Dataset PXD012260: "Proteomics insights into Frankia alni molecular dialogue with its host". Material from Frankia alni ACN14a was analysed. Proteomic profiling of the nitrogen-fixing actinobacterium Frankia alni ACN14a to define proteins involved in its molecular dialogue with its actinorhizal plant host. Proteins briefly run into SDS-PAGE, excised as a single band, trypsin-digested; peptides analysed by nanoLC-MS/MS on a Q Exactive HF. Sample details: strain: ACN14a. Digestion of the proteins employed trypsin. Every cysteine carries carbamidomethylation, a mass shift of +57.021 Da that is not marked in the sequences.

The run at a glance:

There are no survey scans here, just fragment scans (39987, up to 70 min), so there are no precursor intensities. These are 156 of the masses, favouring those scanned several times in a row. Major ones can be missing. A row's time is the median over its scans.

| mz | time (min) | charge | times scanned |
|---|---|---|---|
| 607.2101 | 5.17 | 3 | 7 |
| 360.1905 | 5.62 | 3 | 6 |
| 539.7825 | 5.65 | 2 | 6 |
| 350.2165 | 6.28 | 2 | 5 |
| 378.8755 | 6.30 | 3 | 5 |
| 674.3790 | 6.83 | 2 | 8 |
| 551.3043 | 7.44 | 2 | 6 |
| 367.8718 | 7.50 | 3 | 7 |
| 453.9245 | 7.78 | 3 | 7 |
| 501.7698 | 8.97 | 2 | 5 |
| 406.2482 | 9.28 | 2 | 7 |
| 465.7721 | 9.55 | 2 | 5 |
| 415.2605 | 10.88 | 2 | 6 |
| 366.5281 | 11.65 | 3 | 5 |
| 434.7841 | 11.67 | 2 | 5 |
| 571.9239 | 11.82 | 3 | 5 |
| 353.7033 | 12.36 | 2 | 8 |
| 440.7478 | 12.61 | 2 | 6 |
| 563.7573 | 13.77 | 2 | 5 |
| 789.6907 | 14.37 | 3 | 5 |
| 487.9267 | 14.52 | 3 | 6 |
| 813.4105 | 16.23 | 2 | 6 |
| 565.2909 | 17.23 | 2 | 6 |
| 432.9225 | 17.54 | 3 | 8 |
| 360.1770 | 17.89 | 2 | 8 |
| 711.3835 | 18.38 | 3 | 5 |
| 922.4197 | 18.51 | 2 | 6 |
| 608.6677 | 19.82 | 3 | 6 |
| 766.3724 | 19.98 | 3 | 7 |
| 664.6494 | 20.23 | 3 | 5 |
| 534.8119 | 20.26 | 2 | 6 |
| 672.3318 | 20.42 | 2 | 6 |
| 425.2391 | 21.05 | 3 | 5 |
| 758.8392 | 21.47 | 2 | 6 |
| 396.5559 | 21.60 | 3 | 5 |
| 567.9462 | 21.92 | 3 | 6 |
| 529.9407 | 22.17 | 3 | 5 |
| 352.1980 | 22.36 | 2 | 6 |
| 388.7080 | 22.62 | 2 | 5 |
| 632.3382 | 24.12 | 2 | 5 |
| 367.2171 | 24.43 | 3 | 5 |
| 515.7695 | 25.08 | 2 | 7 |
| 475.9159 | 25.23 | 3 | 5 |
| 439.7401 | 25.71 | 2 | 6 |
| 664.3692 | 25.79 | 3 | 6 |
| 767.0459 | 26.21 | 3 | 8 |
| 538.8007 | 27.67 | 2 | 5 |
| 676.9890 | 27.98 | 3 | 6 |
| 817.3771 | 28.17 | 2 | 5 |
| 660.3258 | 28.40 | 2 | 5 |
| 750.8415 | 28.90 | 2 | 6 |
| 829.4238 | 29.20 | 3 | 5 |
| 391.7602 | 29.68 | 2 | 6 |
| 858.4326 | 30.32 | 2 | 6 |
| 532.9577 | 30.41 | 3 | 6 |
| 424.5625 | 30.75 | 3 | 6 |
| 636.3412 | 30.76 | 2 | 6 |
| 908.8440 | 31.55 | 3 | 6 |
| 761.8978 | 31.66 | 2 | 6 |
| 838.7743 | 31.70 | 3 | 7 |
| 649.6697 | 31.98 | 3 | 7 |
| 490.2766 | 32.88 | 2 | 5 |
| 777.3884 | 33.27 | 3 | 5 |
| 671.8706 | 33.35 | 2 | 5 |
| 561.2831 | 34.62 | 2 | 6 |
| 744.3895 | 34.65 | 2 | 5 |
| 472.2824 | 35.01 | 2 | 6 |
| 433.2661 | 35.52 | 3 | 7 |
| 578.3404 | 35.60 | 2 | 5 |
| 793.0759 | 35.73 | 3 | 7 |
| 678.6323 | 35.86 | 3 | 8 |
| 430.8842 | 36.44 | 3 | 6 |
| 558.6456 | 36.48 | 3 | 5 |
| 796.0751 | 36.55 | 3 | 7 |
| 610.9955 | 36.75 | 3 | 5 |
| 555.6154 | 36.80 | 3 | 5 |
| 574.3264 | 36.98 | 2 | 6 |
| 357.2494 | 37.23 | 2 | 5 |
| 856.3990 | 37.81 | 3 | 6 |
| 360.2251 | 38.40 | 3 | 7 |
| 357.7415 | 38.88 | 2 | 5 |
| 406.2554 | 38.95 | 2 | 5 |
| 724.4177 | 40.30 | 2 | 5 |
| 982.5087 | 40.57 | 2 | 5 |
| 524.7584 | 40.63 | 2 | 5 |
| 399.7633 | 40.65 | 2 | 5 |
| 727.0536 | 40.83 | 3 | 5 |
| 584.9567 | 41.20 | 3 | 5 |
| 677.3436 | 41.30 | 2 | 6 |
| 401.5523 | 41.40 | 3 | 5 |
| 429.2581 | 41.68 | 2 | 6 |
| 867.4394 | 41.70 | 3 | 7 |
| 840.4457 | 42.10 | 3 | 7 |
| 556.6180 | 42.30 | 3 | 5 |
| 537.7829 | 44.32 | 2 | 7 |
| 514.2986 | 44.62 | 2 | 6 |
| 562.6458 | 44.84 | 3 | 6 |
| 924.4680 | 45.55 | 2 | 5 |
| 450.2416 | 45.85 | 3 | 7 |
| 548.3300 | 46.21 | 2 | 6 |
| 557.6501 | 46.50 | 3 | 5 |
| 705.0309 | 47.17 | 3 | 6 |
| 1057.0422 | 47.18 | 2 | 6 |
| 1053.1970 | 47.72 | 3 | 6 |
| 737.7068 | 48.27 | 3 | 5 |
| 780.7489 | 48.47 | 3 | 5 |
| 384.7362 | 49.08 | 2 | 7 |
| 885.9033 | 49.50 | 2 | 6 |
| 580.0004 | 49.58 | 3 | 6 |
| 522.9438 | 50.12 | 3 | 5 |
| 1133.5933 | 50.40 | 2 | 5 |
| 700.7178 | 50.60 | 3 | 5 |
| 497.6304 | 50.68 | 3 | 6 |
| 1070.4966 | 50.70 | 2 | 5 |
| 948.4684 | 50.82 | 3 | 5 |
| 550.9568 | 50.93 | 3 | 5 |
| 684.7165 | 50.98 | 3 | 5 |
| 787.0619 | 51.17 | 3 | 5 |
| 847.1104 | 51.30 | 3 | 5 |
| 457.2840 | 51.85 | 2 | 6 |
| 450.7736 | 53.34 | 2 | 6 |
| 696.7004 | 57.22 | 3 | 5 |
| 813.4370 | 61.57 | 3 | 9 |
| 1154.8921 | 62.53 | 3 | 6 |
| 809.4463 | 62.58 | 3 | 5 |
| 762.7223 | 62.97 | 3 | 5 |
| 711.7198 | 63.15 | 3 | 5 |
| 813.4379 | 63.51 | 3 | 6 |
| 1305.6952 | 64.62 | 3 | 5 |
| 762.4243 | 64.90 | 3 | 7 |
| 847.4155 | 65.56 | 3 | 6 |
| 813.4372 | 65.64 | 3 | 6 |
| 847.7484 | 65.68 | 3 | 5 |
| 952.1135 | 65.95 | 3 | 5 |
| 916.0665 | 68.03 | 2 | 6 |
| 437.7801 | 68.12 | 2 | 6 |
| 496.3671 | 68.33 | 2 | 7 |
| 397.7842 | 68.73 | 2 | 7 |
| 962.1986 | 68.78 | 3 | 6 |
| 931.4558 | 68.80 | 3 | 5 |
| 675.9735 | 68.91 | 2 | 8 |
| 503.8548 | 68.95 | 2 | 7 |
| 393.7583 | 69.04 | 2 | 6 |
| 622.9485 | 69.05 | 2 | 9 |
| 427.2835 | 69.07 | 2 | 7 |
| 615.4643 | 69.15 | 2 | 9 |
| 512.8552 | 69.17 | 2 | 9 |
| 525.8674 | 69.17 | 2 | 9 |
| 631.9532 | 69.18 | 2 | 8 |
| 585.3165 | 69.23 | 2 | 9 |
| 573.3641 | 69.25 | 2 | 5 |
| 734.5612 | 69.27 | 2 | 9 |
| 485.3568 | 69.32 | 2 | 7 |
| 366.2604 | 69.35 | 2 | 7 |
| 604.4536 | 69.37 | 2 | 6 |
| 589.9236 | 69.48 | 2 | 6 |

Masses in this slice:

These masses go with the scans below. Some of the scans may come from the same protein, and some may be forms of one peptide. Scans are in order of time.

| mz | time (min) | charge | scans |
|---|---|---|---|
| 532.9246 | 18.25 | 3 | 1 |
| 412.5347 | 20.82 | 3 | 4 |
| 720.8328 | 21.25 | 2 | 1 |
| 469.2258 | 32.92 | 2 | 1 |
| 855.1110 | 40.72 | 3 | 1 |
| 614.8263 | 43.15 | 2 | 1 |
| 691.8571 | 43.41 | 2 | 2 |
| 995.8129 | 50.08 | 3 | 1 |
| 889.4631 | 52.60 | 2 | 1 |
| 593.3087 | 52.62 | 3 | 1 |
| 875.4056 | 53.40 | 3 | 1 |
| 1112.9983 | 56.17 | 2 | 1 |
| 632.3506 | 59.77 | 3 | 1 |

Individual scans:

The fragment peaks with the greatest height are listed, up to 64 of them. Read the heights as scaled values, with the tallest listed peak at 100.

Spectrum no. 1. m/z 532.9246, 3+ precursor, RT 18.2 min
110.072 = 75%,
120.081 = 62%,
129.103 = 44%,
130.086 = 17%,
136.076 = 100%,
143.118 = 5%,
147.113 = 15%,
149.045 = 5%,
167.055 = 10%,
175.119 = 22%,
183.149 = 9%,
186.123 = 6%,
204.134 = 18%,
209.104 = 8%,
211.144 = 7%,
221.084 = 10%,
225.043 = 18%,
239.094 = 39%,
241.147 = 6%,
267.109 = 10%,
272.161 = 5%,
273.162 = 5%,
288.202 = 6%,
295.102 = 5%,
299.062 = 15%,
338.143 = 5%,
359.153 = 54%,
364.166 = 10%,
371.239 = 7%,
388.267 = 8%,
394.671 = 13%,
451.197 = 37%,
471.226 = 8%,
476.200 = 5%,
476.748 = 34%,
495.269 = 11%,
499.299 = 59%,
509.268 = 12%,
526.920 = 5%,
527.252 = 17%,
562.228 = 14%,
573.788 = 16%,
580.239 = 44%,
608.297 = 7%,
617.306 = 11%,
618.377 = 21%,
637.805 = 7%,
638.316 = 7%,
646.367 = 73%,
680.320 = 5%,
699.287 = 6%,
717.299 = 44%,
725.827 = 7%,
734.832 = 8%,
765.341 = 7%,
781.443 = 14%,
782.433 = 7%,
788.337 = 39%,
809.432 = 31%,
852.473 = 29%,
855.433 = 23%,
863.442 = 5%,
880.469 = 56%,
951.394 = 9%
Ranking: {"RLTQFYAHESCGK": "99%"}
Marked peaks:
110.072  immonium H
120.081  immonium F
129.103  y1-H2O
130.086  y1-NH3
136.076  immonium Y
147.113  y1
186.123  b3^2
204.134  y2
209.104  int. AH
241.147  b4-H2O^2
267.109  int. HE
338.143  int. AHE
359.153  y6^2
364.166  y3
371.239  b3
394.671  y7^2
451.197  y4
476.200  y8^2
499.299  b4
509.268  b8^2
526.920  prec-H2O^3
527.252  prec-NH3^3
562.228  y5-H2O
573.788  b9^2
580.239  y5
608.297  b10-H2O^2
617.306  b10^2
618.377  a5
646.367  b5
699.287  y6-H2O
717.299  y6
725.827  b12^2
788.337  y7
809.432  b6
852.473  a7
863.442  b7-NH3
880.469  b7
951.394  y8

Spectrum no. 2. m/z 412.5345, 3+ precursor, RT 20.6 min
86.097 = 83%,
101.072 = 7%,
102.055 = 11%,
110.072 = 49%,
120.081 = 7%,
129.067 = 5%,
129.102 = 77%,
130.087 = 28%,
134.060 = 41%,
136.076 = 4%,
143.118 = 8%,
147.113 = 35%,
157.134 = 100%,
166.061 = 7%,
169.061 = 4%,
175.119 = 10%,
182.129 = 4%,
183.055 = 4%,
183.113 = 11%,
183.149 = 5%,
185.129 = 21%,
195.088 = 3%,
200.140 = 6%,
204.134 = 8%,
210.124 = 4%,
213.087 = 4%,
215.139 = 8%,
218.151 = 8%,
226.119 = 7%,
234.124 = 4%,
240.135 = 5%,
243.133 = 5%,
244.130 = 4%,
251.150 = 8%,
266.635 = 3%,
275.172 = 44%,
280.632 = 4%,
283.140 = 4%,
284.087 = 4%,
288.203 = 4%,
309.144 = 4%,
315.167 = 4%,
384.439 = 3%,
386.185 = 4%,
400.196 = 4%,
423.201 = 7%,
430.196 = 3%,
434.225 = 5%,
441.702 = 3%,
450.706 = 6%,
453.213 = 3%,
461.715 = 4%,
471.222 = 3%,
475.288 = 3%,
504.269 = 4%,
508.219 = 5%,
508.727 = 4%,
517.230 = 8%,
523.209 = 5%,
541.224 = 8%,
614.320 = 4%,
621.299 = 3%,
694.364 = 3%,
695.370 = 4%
Ranking: none found

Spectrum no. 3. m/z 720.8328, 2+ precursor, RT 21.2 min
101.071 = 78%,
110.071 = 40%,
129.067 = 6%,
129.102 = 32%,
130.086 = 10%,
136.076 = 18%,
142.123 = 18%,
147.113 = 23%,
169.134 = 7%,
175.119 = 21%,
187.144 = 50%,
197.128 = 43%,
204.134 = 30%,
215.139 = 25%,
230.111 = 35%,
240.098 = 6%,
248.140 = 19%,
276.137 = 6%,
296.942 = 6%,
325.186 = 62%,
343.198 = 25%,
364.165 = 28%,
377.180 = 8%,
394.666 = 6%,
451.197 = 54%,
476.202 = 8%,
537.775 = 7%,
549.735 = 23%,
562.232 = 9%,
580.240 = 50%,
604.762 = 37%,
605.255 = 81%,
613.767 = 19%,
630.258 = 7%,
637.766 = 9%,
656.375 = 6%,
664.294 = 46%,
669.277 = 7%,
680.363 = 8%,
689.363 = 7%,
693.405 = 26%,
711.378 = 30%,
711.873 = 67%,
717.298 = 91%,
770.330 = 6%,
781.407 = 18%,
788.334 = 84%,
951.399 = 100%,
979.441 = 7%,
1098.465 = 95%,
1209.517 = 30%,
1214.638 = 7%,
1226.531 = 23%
Compared with scan 1, the neutral mass is about 156.10 Da lighter. The peaks in common include that scan's y2, y3, y4, y5, y6, y7, y8 and y8^2. Moved by the same mass: scan 1's b3 to 215.139 (b2 here), b4 to 343.198 (b3 here).
Ranking: {"LTQFYAHESCGK": "99%"}
Marked peaks:
101.071  immonium Q
110.071  immonium H
129.102  y1-H2O
130.086  y1-NH3
136.076  immonium Y
147.113  y1
187.144  a2
197.128  b2-H2O
204.134  y2
215.139  b2
248.140  int. QF-CO
276.137  int. QF
325.186  b3-H2O
343.198  b3
364.165  y3
377.180  int. TQF
451.197  y4
476.202  y8^2
549.735  y9^2
562.232  y5-H2O
580.240  y5
604.762  y10-H2O^2
605.255  y10-NH3^2
613.767  y10^2
664.294  y11^2
717.298  y6
770.330  y7-H2O
788.334  y7
951.399  y8
1098.465  y9
1226.531  y10

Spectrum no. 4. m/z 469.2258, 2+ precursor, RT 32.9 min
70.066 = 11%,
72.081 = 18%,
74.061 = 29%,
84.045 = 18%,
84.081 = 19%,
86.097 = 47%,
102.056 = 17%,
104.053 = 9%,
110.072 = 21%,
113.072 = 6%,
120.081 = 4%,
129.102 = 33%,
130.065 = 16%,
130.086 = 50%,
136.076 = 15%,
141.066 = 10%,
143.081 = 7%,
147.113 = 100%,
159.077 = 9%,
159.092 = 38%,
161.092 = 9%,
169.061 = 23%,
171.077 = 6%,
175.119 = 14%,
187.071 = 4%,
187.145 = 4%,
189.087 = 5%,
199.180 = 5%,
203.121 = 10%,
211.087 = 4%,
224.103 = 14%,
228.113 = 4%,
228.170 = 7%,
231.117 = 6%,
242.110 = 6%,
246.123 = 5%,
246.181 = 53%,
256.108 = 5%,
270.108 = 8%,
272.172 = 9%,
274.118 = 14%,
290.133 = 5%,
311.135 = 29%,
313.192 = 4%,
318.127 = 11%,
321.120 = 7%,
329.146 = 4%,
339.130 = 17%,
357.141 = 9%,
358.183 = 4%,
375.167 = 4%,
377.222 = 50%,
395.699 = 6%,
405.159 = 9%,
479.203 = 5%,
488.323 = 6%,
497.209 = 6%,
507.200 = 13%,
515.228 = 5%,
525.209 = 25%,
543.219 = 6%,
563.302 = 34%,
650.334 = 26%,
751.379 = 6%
Ranking: {"EGTSWMVK": "99%"}
Marked peaks:
72.081  immonium V
74.061  immonium T
84.045  immonium E-H2O
84.081  immonium K-NH3
102.056  a1
104.053  immonium M
129.102  y1-H2O
130.086  y1-NH3
147.113  y1
159.077  a2
159.092  immonium W
161.092  int. TS-CO
169.061  b2-H2O
171.077  int. TS-H2O
187.071  b2
189.087  int. TS
203.121  int. MV-CO
228.170  y2-H2O
231.117  int. MV
246.123  int. SW-CO
246.181  y2
256.108  int. SW-H2O
270.108  b3-H2O
274.118  int. SW
290.133  int. WM-CO
318.127  int. WM
357.141  b4-H2O
375.167  int. TSW
377.222  y3
395.699  y7-H2O^2
405.159  int. SWM
543.219  b5-H2O
563.302  y4
650.334  y5
751.379  y6

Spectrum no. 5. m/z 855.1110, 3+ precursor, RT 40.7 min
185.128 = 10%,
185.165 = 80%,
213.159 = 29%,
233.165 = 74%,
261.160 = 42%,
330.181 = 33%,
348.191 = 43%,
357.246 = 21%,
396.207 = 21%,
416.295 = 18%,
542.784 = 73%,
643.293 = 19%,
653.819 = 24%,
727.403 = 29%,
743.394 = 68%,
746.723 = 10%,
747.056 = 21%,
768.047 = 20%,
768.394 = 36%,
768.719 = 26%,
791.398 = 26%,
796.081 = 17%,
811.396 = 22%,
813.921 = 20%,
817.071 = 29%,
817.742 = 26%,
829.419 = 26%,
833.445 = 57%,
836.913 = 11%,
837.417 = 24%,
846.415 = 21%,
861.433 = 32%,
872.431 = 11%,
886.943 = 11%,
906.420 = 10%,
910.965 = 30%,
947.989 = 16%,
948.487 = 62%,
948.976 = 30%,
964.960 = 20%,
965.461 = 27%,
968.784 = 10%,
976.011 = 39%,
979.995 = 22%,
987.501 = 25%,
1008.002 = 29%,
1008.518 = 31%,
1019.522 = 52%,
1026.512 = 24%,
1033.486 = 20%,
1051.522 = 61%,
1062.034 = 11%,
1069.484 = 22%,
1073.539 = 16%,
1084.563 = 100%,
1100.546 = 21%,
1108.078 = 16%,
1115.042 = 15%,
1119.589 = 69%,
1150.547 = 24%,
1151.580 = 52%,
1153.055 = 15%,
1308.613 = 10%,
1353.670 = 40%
Ranking: {"IFSLSGHVTRPGQYEVPM[Oxidation]GTTLR picked at isotope +1": "90%"}
Marked peaks:
233.165  a2
261.160  b2
330.181  b3-H2O
348.191  b3
396.207  y7^2
727.403  y7-CH4SO
791.398  y7
833.445  prec-CH4SO^3
836.913  b15^2
837.417  b15^2 13C
861.433  y15^2
910.965  y16^2
976.011  y18-CH4SO^2
1008.002  y18^2
1008.518  b18^2
1019.522  y9
1051.522  y19^2
1108.078  y20^2
1151.580  y21^2

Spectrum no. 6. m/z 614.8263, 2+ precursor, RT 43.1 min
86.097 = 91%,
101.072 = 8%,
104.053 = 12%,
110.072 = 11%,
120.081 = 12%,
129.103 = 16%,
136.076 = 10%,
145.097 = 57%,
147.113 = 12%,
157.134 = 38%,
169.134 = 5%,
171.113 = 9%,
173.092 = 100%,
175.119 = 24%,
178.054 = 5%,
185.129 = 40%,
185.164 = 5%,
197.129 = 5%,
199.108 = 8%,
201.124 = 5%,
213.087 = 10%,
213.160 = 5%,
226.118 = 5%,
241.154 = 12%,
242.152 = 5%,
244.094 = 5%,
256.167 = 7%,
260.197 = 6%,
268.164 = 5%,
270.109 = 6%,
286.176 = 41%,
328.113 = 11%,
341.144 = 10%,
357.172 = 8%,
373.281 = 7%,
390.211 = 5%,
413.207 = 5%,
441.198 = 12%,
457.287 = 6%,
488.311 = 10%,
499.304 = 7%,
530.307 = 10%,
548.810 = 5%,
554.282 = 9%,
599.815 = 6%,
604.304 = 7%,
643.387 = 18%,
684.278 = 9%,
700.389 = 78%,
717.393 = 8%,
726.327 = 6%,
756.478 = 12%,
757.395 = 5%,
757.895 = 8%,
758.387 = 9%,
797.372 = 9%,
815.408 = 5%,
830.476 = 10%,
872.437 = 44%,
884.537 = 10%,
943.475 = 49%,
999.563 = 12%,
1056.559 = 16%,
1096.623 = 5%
Ranking: {"TALAGDPDDLIK": "99%"}
Marked peaks:
86.097  immonium L/I
129.103  y1-H2O
145.097  a2
147.113  y1
157.134  int. AL-CO
173.092  b2
185.129  int. AL
213.087  int. DP
242.152  int. LAG
244.094  int. AGD
256.167  int. ALA
260.197  y2
268.164  b3-H2O
270.109  int. GDP
286.176  b3
328.113  int. DPD
341.144  int. AGDP
373.281  y3
441.198  int. PDDL
488.311  y4
554.282  int. PDDLI
700.389  y6
815.408  y7
872.437  y8
943.475  y9
1056.559  y10

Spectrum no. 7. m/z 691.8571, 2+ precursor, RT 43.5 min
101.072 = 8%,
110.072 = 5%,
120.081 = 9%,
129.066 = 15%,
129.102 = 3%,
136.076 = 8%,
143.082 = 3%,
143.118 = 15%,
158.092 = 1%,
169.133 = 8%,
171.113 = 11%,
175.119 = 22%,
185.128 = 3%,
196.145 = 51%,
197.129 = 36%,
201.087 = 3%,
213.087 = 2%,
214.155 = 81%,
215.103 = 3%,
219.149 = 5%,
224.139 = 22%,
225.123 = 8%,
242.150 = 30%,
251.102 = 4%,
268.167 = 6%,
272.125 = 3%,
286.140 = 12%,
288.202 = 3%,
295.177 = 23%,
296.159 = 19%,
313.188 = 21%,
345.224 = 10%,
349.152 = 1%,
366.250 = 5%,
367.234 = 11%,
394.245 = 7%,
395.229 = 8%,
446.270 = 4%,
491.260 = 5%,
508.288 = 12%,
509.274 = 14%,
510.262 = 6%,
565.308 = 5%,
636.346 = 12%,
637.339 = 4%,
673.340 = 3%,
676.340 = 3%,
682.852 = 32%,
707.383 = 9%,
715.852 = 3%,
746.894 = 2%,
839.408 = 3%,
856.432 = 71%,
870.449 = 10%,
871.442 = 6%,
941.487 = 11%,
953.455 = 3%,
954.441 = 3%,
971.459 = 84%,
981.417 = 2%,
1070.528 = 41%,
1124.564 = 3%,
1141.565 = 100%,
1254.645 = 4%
Ranking: {"QIAVDYGQYGIR": "90%"}
Marked peaks:
101.072  a1
136.076  immonium Y
143.118  int. AV-CO
158.092  y1-NH3
171.113  int. AV
175.119  y1
185.128  int. IA
214.155  a2
215.103  int. VD
224.139  b2-H2O
225.123  b2-NH3
242.150  b2
286.140  int. AVD
288.202  y2
295.177  b3-H2O
296.159  b3-NH3
313.188  b3
345.224  y3
349.152  int. YGQ
394.245  b4-H2O
395.229  b4-NH3
491.260  y4-NH3
508.288  y4
509.274  b5-H2O
510.262  b5-NH3
636.346  y5
676.340  y6-NH3
682.852  prec-H2O^2
839.408  y7-NH3
856.432  y7
953.455  y8-H2O
954.441  y8-NH3
971.459  y8
1070.528  y9
1141.565  y10
1254.645  y11

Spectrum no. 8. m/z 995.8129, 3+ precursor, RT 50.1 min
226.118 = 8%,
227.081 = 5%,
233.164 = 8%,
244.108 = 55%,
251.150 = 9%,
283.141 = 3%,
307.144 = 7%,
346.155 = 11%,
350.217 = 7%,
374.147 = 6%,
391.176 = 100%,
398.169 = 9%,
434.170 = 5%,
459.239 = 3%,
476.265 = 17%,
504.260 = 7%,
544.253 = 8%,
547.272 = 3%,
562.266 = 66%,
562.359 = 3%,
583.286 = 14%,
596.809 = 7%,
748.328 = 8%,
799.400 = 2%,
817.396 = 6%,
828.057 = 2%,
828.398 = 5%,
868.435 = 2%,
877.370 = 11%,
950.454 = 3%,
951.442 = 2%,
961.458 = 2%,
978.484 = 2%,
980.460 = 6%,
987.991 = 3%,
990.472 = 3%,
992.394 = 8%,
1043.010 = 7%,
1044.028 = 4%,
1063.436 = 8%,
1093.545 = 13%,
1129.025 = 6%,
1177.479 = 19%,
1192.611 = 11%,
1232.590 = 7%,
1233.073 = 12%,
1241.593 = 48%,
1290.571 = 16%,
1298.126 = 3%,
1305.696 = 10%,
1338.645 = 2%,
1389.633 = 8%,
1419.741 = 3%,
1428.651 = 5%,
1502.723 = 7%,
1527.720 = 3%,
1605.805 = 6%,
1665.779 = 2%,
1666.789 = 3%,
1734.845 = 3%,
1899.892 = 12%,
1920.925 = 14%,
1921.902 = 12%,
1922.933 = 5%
Ranking: {"WGFIPQGDGKPHYLVINADEGEPGTCK": "99%"}
Marked peaks:
226.118  int. PQ
244.108  b2
283.141  int. PQG
307.144  y2
346.155  y6^2
391.176  b3
398.169  int. PQGD
476.265  a4
504.260  b4
544.253  y5-H2O
562.266  y5
583.286  b11-H2O^2
748.328  y7
877.370  y8
950.454  y17^2
992.394  y9
1043.010  y19^2
1063.436  y10
1129.025  y21^2
1177.479  y11
1232.590  y23-H2O^2
1233.073  y23-NH3^2
1241.593  y23^2
1290.571  y12
1298.126  y24^2
1389.633  y13
1502.723  y14
1665.779  y15
1666.789  y15 13C
1899.892  y17

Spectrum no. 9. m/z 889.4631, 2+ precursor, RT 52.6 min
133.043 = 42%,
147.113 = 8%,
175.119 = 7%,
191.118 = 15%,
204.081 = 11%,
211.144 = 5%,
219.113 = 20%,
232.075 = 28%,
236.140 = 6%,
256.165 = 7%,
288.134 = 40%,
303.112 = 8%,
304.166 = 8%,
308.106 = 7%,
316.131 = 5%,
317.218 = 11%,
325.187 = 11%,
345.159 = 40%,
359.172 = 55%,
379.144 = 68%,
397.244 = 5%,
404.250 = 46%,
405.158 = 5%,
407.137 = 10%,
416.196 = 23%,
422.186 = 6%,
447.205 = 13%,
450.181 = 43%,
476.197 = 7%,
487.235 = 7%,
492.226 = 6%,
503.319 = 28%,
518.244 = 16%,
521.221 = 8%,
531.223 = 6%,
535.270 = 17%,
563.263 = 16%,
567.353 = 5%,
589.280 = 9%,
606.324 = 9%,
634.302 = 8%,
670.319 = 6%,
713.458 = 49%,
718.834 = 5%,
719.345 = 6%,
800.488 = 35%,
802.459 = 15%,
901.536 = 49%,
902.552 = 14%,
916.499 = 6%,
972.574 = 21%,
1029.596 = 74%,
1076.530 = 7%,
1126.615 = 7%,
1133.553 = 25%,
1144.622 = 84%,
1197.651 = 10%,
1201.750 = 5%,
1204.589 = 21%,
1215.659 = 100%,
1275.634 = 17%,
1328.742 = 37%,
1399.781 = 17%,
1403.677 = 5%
Ranking: {"AFCALADGATSPIVSGIK": "99%"}
Marked peaks:
133.043  immonium C(cam)
147.113  y1
191.118  a2
204.081  int. CA-CO
211.144  int. PI
219.113  b2
232.075  int. CA
256.165  int. ALA
308.106  int. FC
317.218  y3
345.159  int. CAL
379.144  b3
397.244  int. SPIV
404.250  y4
416.196  int. CALA
422.186  a4
450.181  b4
492.226  int. FCAL
503.319  y5
535.270  a5
563.263  b5
567.353  int. PIVSGI
634.302  b6
713.458  y7
800.488  y8
901.536  y9
972.574  y10
1029.596  y11
1126.615  y12-H2O
1144.622  y12
1197.651  y13-H2O
1215.659  y13
1328.742  y14
1399.781  y15

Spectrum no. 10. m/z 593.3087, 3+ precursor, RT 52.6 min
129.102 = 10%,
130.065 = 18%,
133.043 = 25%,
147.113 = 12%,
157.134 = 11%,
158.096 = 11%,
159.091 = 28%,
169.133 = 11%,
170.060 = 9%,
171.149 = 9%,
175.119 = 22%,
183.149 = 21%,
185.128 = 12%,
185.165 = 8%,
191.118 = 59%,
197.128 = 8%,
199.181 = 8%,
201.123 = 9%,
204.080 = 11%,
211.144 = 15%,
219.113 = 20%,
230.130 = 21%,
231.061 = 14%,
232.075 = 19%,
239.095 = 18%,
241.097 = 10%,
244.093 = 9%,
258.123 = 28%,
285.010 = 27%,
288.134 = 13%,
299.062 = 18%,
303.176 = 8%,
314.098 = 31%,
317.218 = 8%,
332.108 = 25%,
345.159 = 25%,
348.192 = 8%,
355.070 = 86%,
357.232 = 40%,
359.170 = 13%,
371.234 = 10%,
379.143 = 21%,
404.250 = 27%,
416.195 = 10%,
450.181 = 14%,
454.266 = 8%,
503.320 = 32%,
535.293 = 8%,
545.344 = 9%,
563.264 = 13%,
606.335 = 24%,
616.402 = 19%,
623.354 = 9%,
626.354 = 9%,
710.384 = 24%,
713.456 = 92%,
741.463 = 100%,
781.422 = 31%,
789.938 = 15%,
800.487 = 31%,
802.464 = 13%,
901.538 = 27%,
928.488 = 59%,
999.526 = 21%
The same neutral mass as scan 9, at another charge and at about the same time. Recurring here: scan 9's b5, y1, y3, y4, y5, y7, y8 and y9.
Ranking: {"AFCALADGATSPIVSGIK": "99%"}
Marked peaks:
129.102  y1-H2O
133.043  immonium C(cam)
147.113  y1
191.118  a2
219.113  b2
244.093  int. ADG
317.218  y3
345.159  int. CAL
357.232  y7^2
379.143  b3
404.250  y4
416.195  int. CALA
450.181  b4
454.266  int. PIVSG
503.320  y5
563.264  b5
616.402  y6
713.456  y7
800.487  y8
901.538  y9

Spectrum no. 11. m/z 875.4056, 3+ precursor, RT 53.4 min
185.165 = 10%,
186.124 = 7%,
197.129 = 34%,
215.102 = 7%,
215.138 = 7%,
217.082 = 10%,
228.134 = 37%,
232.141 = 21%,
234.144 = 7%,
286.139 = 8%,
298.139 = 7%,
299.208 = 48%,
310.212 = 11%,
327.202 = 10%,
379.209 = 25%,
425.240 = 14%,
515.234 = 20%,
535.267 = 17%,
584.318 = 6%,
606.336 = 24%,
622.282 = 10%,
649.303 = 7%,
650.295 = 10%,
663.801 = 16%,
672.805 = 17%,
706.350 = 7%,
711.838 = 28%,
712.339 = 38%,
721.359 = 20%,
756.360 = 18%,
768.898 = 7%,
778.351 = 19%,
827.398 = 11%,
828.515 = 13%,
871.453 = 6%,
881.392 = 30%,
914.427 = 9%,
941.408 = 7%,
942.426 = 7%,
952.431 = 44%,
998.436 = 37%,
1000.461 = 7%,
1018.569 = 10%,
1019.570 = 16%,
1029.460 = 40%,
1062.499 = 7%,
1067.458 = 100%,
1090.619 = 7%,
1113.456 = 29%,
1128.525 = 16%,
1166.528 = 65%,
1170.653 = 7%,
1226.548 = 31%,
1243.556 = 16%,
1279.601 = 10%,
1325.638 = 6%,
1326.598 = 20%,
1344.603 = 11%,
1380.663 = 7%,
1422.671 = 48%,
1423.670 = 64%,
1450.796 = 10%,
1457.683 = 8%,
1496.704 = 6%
Ranking: {"LERGQGDASDVDTLVDACDNIFGR picked at isotope +1": "99%"}
Marked peaks:
215.102  int. DV
215.138  a2
217.082  int. DT
228.134  int. NI
232.141  y2
286.139  int. VDA
379.209  y3
515.234  b10^2
584.318  b5
606.336  y5
622.282  b12^2
663.801  b13-H2O^2
672.805  b13^2
721.359  y6
756.360  b7
827.398  b8
881.392  y7
914.427  b9
952.431  y8
1029.460  b10
1067.458  y9
1128.525  b11
1166.528  y10
1243.556  b12
1279.601  y11
1326.598  b13-H2O
1344.603  b13
1380.663  y12
1457.683  b14

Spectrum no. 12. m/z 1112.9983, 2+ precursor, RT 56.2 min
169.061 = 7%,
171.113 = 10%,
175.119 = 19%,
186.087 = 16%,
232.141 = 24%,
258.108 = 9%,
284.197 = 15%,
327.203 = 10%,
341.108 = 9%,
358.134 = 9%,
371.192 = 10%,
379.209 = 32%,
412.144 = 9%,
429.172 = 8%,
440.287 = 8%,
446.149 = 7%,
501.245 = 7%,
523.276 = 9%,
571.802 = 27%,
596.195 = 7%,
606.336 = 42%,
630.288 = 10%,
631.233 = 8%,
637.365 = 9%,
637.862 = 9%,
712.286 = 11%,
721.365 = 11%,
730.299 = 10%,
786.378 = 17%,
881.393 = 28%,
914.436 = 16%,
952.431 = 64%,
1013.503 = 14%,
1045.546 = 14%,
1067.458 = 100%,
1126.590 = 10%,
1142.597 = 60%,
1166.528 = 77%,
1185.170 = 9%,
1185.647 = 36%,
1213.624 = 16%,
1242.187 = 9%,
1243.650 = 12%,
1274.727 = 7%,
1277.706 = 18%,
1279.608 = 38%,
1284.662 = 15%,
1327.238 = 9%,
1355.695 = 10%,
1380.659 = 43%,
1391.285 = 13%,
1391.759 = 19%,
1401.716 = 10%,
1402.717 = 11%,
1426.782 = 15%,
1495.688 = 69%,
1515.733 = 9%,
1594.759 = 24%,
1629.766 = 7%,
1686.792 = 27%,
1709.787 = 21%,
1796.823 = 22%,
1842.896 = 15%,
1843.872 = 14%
Ranking: {"GQGDASDVDTLVDACDNIFGR": "90%"}
Marked peaks:
169.061  b2-NH3
175.119  y1
186.087  b2
232.141  y2
341.108  b4-NH3
358.134  b4
379.209  y3
412.144  b5-NH3
429.172  b5
606.336  y5
631.233  b7
712.286  b8-H2O
721.365  y6
730.299  b8
881.393  y7
952.431  y8
1067.458  y9
1166.528  y10
1279.608  y11
1380.659  y12
1495.688  y13
1594.759  y14
1709.787  y15
1796.823  y16
Probable second peptide in the scan: VAIVGVGNCAASLVQGVEYYR/2 at m/z 1113.07, with b2 171.113, b3 284.197, b5 440.287, y3 501.245, y4 630.288, y6 786.378, y7 914.436, y8 1013.503, y9 1126.590, y10 1213.624, y11 1284.662, y12 1355.695, y13 1515.733, y14 1629.766, y15 1686.792

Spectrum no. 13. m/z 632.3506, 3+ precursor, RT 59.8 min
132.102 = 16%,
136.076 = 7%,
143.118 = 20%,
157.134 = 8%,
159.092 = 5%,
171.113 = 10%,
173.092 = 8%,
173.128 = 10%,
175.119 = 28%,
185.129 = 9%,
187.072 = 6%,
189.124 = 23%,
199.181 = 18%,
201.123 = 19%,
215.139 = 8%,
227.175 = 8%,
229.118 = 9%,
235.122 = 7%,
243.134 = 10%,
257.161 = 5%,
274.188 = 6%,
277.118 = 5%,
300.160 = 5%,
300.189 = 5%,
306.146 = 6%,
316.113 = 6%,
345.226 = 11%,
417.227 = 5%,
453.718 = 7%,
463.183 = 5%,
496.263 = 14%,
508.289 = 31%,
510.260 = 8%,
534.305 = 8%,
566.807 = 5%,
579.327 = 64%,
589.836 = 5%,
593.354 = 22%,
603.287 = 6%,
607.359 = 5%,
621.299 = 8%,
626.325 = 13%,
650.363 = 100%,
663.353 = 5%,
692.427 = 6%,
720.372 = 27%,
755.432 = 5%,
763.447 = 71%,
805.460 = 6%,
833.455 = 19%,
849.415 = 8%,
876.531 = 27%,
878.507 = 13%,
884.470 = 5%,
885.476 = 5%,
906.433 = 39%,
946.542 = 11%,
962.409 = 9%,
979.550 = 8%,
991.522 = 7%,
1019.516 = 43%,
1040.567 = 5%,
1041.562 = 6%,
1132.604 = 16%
Ranking: {"ADPHSLVEGIIIAAYAVR": "99%"}
Marked peaks:
136.076  immonium Y
143.118  int. GI-CO
157.134  int. IA-CO
171.113  int. GI
173.128  int. SL-CO
175.119  y1
185.129  int. IA
187.072  b2
199.181  int. II-CO
201.123  int. SL
227.175  int. II
229.118  int. VE
235.122  int. PH
257.161  y2-NH3
274.188  y2
306.146  int. AAY
345.226  y3
453.718  b9^2
508.289  y4
510.260  b10^2
534.305  int. PHSLV
566.807  b11^2
579.327  y5
603.287  b6-H2O
621.299  b6
650.363  y6
720.372  b7
763.447  y7
849.415  b8
876.531  y8
906.433  b9
991.522  a10
1019.516  b10
1132.604  b11

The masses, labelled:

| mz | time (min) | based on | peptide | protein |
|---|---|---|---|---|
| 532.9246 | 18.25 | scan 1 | RLTQFYAHESCGK | nuoF |
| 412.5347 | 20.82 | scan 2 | not assigned | - |
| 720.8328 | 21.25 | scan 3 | LTQFYAHESCGK | nuoF |
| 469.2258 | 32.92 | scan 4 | EGTSWMVK | nuoF |
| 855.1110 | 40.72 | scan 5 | IFSLSGHVTRPGQYEVPM[Oxidation]GTTLR picked at isotope +1 | nuoF |
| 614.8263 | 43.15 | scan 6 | TALAGDPDDLIK | nuoF |
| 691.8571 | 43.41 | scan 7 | QIAVDYGQYGIR | - |
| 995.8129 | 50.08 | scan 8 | WGFIPQGDGKPHYLVINADEGEPGTCK | nuoF |
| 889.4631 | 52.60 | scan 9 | AFCALADGATSPIVSGIK | nuoF |
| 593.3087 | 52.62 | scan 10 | AFCALADGATSPIVSGIK | nuoF |
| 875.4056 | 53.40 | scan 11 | LERGQGDASDVDTLVDACDNIFGR picked at isotope +1 | nuoF |
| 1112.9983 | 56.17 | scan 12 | GQGDASDVDTLVDACDNIFGR | nuoF |
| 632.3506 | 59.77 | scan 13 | ADPHSLVEGIIIAAYAVR | nuoF |

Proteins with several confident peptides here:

- Scans 1, 3, 4, 5, 6, 8, 9, 10, 11, 12 and 13: 10 peptides of NADH-quinone oxidoreductase subunit F (nuoF, Q0RRW3). These scans cover residues 33-44, 65-91, 98-115, 240-262, 331-343, 349-356 and 361-402 of its 443 residues.